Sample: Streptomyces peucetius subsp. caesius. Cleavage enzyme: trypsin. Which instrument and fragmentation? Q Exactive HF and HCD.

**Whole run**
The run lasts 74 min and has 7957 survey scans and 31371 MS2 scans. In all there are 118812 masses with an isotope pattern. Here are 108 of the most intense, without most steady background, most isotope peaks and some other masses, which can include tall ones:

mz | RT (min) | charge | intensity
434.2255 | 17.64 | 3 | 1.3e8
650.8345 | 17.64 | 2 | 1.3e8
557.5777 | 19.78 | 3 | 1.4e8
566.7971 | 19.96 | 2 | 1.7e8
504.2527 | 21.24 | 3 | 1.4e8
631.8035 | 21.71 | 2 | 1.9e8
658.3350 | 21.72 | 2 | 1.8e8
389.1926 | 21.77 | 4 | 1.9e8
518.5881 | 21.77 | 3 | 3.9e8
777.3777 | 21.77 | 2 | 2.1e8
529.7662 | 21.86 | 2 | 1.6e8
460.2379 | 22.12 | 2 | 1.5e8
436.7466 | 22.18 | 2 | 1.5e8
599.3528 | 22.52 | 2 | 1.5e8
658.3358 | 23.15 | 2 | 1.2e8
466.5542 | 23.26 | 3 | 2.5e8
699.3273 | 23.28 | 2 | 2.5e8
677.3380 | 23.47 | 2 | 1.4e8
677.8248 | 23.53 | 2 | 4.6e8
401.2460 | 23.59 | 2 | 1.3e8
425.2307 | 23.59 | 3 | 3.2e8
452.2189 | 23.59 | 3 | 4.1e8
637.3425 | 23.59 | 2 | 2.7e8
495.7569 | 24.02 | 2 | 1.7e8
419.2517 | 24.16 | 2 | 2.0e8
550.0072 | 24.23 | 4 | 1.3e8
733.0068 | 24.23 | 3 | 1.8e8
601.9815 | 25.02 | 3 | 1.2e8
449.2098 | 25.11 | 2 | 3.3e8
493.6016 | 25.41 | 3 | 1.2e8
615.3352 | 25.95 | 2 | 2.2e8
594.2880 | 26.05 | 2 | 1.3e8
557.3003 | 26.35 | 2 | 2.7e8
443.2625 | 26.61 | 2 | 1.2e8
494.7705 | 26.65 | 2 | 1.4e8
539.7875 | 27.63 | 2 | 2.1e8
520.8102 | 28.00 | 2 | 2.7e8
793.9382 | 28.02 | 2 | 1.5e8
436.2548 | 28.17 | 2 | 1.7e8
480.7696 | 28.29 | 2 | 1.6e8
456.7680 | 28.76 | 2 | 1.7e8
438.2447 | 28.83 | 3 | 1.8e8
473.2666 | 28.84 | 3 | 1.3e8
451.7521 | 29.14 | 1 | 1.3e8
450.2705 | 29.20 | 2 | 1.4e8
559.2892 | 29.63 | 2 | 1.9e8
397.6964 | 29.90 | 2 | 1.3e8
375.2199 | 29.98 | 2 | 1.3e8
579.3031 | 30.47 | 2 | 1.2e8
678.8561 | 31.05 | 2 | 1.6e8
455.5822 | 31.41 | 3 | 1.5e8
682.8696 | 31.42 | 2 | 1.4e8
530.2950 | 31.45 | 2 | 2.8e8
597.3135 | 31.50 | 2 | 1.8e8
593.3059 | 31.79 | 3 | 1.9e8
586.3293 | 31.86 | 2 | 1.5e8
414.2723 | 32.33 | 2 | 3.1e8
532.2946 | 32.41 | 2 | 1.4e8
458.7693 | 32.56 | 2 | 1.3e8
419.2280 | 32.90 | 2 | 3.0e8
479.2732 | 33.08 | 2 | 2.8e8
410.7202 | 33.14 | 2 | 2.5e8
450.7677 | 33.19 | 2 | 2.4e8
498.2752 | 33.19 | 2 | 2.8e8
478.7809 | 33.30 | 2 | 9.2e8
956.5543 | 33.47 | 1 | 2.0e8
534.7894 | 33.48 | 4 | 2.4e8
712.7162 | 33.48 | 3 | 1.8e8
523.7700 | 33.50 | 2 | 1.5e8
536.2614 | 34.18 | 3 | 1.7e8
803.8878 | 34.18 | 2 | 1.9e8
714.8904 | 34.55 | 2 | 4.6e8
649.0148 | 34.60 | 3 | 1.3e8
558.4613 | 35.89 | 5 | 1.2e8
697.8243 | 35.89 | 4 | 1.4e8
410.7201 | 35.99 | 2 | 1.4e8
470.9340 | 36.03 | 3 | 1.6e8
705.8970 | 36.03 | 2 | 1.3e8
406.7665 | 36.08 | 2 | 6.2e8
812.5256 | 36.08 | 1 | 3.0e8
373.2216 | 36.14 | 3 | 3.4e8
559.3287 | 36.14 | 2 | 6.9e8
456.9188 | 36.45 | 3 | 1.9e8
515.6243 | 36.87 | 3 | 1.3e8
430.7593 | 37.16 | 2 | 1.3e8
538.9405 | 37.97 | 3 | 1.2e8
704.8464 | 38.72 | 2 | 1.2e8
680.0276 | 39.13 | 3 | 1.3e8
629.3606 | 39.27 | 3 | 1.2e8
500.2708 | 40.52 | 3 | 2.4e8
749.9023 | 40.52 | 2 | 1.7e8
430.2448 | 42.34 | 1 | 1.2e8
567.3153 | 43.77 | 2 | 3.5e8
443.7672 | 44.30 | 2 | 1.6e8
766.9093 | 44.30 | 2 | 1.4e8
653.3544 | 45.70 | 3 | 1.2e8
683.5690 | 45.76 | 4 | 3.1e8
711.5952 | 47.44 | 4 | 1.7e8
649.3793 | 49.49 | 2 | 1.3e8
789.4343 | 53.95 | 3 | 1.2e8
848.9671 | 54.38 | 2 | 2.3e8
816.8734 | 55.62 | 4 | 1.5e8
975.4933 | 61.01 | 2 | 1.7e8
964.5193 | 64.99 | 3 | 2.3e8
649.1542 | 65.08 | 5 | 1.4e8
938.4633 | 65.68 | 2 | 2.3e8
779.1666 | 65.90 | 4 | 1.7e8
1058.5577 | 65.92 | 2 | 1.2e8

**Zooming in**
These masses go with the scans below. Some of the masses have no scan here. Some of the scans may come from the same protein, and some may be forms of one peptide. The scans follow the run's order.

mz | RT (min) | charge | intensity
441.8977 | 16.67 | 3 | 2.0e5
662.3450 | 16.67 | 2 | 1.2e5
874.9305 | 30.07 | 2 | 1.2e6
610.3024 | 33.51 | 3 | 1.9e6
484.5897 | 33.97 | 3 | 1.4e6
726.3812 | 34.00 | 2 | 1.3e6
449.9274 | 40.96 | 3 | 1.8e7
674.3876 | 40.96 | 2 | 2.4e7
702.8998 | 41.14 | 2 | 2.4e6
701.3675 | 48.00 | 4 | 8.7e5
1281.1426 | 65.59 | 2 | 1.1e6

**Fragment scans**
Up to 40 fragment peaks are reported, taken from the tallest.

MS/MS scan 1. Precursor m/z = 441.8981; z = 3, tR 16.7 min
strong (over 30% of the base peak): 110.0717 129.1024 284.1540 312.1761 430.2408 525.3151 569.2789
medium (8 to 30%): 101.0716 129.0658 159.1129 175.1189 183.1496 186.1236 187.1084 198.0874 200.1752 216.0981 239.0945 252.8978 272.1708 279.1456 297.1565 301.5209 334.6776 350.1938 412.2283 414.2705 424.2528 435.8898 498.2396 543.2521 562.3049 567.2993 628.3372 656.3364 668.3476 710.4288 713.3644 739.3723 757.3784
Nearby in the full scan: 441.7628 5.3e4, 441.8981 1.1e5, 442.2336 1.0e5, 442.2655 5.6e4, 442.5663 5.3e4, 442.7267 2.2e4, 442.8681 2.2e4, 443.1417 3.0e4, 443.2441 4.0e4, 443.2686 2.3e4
Explained peaks:
175.1189  y1+ +R
272.1708  y2+ +P
430.2408  y4+ +GT
567.2993  y5+ +H
284.1540  y5++
668.3476  y6+ +T
334.6776  y6++
543.2521  b5+
656.3364  b6+ +I
757.3784  b7+ +T
412.2283  y4-H2O+
739.3723  b7-H2O+
628.3372  a6+
435.8898  parent-H2O+++
110.0717  immonium H
Peptide: EGREAITHGTPR (99%)

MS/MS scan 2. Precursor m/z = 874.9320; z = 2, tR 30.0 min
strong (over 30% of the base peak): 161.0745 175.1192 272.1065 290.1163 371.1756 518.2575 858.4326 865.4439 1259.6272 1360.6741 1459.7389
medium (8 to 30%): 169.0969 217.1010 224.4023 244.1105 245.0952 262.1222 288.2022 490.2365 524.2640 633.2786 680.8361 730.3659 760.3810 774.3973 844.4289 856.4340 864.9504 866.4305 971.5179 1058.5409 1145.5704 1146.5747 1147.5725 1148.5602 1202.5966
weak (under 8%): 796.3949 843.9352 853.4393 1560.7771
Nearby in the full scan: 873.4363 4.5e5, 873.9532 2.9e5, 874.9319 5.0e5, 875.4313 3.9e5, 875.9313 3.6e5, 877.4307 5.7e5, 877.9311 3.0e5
Explained peaks: none
Peptide: unknown

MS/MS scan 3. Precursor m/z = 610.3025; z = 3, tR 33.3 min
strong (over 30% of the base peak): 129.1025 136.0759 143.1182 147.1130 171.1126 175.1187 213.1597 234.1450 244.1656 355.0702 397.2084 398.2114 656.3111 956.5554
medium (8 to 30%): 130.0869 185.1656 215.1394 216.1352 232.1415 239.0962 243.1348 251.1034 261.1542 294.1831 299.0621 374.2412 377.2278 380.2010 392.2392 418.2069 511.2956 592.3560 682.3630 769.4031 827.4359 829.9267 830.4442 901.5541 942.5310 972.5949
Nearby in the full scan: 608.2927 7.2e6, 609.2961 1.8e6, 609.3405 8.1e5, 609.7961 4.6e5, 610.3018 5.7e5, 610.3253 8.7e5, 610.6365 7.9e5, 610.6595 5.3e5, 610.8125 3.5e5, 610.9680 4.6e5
Explained peaks: none
Peptide: unknown

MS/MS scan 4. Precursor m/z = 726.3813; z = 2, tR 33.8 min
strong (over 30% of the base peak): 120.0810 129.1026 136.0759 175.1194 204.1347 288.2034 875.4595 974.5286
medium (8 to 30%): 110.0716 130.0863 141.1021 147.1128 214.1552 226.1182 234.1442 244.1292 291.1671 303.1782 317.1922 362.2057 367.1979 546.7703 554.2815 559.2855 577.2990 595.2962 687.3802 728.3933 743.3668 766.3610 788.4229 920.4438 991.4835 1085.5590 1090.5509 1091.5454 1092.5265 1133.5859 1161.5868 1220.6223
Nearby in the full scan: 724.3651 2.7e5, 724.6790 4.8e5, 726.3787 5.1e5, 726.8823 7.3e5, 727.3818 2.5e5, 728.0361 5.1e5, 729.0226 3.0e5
Explained peaks:
175.1194  y1+ +R
317.1922  y3+ +AA
687.3802  y7+
788.4229  y8+ +T
875.4595  y9+ +S
974.5286  y10+ +V
577.2990  b5+
559.2855  b5-H2O+
595.2962  b12-NH3++
226.1182  int(TAA-H2O)
244.1292  int(TAA)
120.0810  immonium F
Peptide: FSDKVSTAALDAAR (90%)

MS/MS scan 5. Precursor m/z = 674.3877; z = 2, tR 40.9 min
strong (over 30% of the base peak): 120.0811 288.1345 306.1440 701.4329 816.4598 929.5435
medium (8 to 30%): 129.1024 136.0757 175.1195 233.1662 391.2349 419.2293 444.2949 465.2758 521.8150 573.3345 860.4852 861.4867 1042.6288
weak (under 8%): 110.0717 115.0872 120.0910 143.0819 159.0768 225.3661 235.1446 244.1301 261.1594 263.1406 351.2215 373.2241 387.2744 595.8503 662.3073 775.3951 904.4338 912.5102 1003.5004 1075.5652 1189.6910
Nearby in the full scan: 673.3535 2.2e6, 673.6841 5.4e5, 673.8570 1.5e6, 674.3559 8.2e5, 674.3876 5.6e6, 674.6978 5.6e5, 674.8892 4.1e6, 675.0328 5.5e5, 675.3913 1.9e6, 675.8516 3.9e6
Explained peaks:
175.1195  y1+ +R
387.2744  y3+ +IV
444.2949  y4+ +G
573.3345  y5+ +E
701.4329  y6+ +K
351.2215  y6++
816.4598  y7+ +D
929.5435  y8+ +I
465.2758  y8++
1042.6288  y9+ +I
521.8150  y9++
1189.6910  y10+ +F
159.0768  b2+ +GT
306.1440  b3+ +F
419.2293  b4+ +I
912.5102  y8-NH3+
288.1345  b3-H2O+
391.2349  a4+
233.1662  int(FI-CO)
244.1301  int(DK)
261.1594  int(FI)
120.0811  immonium F
Peptide: GTFIIDKEGIVR (99%)

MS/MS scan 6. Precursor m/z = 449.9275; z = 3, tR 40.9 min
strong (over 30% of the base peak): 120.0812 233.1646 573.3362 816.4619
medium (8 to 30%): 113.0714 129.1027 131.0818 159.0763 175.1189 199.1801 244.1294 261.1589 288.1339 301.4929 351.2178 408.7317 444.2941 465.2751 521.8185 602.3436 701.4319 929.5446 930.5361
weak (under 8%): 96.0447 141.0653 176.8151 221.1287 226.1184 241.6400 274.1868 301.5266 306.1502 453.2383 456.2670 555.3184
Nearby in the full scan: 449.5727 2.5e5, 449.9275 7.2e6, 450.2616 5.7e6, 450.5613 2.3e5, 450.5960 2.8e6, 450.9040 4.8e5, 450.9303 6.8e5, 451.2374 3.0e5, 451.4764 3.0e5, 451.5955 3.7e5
The same neutral mass as scan 5, in a different charge state and at about the same time. Recurring here: that scan's y4+, y5+, y6+, y6++, y7+, y8+, y8++ and y9++.
Explained peaks:
175.1189  y1+ +R
274.1868  y2+ +V
444.2941  y4+ +GI
573.3362  y5+ +E
701.4319  y6+ +K
351.2178  y6++
816.4619  y7+ +D
408.7317  y7++
929.5446  y8+ +I
465.2751  y8++
521.8185  y9++ +I
159.0763  b2+ +GT
306.1502  b3+ +F
555.3184  y5-H2O+
456.2670  y8-H2O++
141.0653  b2-H2O+
288.1339  b3-H2O+
131.0818  a2+
233.1646  int(FI-CO)
244.1294  int(DK)
261.1589  int(FI)
120.0812  immonium F
Peptide: GTFIIDKEGIVR (99%)

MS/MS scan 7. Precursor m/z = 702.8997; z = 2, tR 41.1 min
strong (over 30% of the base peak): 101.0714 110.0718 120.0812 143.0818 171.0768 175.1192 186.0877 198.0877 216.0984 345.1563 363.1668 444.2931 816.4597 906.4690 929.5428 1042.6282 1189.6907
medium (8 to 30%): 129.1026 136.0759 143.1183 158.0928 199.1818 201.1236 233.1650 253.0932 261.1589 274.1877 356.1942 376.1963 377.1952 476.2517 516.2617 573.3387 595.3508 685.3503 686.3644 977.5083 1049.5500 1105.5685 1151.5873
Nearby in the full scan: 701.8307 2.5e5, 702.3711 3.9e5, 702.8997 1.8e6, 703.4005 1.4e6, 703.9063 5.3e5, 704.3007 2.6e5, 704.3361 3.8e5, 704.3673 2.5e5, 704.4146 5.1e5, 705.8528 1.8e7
Against scan 5, the neutral mass is about 57.02 Da heavier. Recurring here: scan 5's y1+, y4+, y5+, y7+, y8+, y9+ and y10+. Shifted by that mass: scan 5's b2+ to 216.0984, b3+ to 363.1668, b4+ to 476.2517.
Explained peaks:
175.1192  y1+ +R
274.1877  y2+ +V
444.2931  y4+ +GI
573.3387  y5+ +E
816.4597  y7+ +DK
929.5428  y8+ +I
1042.6282  y9+ +I
1189.6907  y10+ +F
595.3508  y10++
216.0984  b2+ +(cam)-GT
363.1668  b3+ +F
476.2517  b4+ +I
158.0928  y1-NH3+
198.0877  b2-H2O+
345.1563  b3-H2O+
233.1650  int(FI-CO)
261.1589  int(FI)
120.0812  immonium F
Peptide: (cam)-GTFIIDKEGIVR (75%)

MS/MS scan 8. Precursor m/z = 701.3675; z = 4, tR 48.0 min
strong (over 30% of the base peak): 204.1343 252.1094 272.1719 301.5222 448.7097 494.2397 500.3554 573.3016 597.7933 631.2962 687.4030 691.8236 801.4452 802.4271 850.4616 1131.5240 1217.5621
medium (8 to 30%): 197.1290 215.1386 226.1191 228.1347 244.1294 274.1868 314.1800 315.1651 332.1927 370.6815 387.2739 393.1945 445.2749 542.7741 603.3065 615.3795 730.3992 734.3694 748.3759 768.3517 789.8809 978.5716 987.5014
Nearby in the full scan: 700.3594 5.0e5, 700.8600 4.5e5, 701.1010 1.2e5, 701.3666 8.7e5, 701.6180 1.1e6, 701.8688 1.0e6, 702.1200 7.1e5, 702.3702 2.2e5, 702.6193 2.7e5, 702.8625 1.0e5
Explained peaks:
204.1343  y2+ +GK
332.1927  y3+ +Q
445.2749  y4+ +I
687.4030  y6+ +LE
850.4616  y7+ +Y
978.5716  y8+ +K
252.1094  b2+ +HN
494.2397  b4+ +LE
631.2962  b5+ +H
768.3517  b6+ +H
448.7097  b7++ +Q
597.7933  b10++ +LGQ
691.8236  b12++ +MG
314.1800  y3-H2O+
315.1651  y3-NH3+
789.8809  b14-H2O++
197.1290  int(LT-H2O)
215.1386  int(LT)
228.1347  int(NL)
244.1294  int(DK)
Peptide: HNLEHHQLGQMGLTLDKYLEIQGK (99%)

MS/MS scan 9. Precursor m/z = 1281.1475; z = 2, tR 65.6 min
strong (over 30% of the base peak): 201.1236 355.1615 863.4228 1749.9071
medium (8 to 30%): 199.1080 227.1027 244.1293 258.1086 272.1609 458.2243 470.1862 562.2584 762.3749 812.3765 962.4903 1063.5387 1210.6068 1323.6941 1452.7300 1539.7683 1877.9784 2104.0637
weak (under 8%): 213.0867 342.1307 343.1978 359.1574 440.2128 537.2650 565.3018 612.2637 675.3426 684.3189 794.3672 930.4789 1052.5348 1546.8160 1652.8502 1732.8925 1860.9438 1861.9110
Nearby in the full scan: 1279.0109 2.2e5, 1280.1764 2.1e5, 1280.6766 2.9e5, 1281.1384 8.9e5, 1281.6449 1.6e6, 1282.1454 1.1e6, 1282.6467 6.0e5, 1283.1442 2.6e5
Explained peaks:
562.2584  y5+
675.3426  y6+ +L
762.3749  y7+ +S
863.4228  y8+ +T
962.4903  y9+ +V
1063.5387  y10+ +T
1210.6068  y11+ +F
1323.6941  y12+ +L
1452.7300  y13+ +E
1539.7683  y14+ +S
1652.8502  y15+ +L
1749.9071  y16+ +P
1877.9784  y17+ +Q
2104.0637  y19+ +PE
1052.5348  y19++
201.1236  b2+ +TV
272.1609  b3+ +A
343.1978  b4+ +A
458.2243  b5+ +D
684.3189  b7+ +PE
812.3765  b8+ +Q
1860.9438  y17-NH3+
930.4789  y17-H2O++
440.2128  b5-H2O+
537.2650  b6-H2O+
794.3672  b8-H2O+
199.1080  int(PE-CO)
213.0867  int(DP)
227.1027  int(PE)
258.1086  int(EQ)
342.1307  int(DPE)
355.1615  int(PEQ)
470.1862  int(DPEQ)
565.3018  int(PEQPL)
Peptide: TVAADPEQPLSELFTVTSLRSDNA (99%)

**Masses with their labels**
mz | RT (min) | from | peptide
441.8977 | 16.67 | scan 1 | EGREAITHGTPR
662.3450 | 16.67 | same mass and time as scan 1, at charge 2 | EGREAITHGTPR
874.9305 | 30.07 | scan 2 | not assigned
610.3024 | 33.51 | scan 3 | not assigned
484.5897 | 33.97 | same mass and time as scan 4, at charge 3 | FSDKVSTAALDAAR
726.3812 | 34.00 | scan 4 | FSDKVSTAALDAAR
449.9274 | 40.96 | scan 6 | GTFIIDKEGIVR
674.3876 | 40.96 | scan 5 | GTFIIDKEGIVR
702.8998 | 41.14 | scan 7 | (cam)-GTFIIDKEGIVR (uncertain)
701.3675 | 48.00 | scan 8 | HNLEHHQLGQMGLTLDKYLEIQGK
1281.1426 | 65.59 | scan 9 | TVAADPEQPLSELFTVTSLRSDNA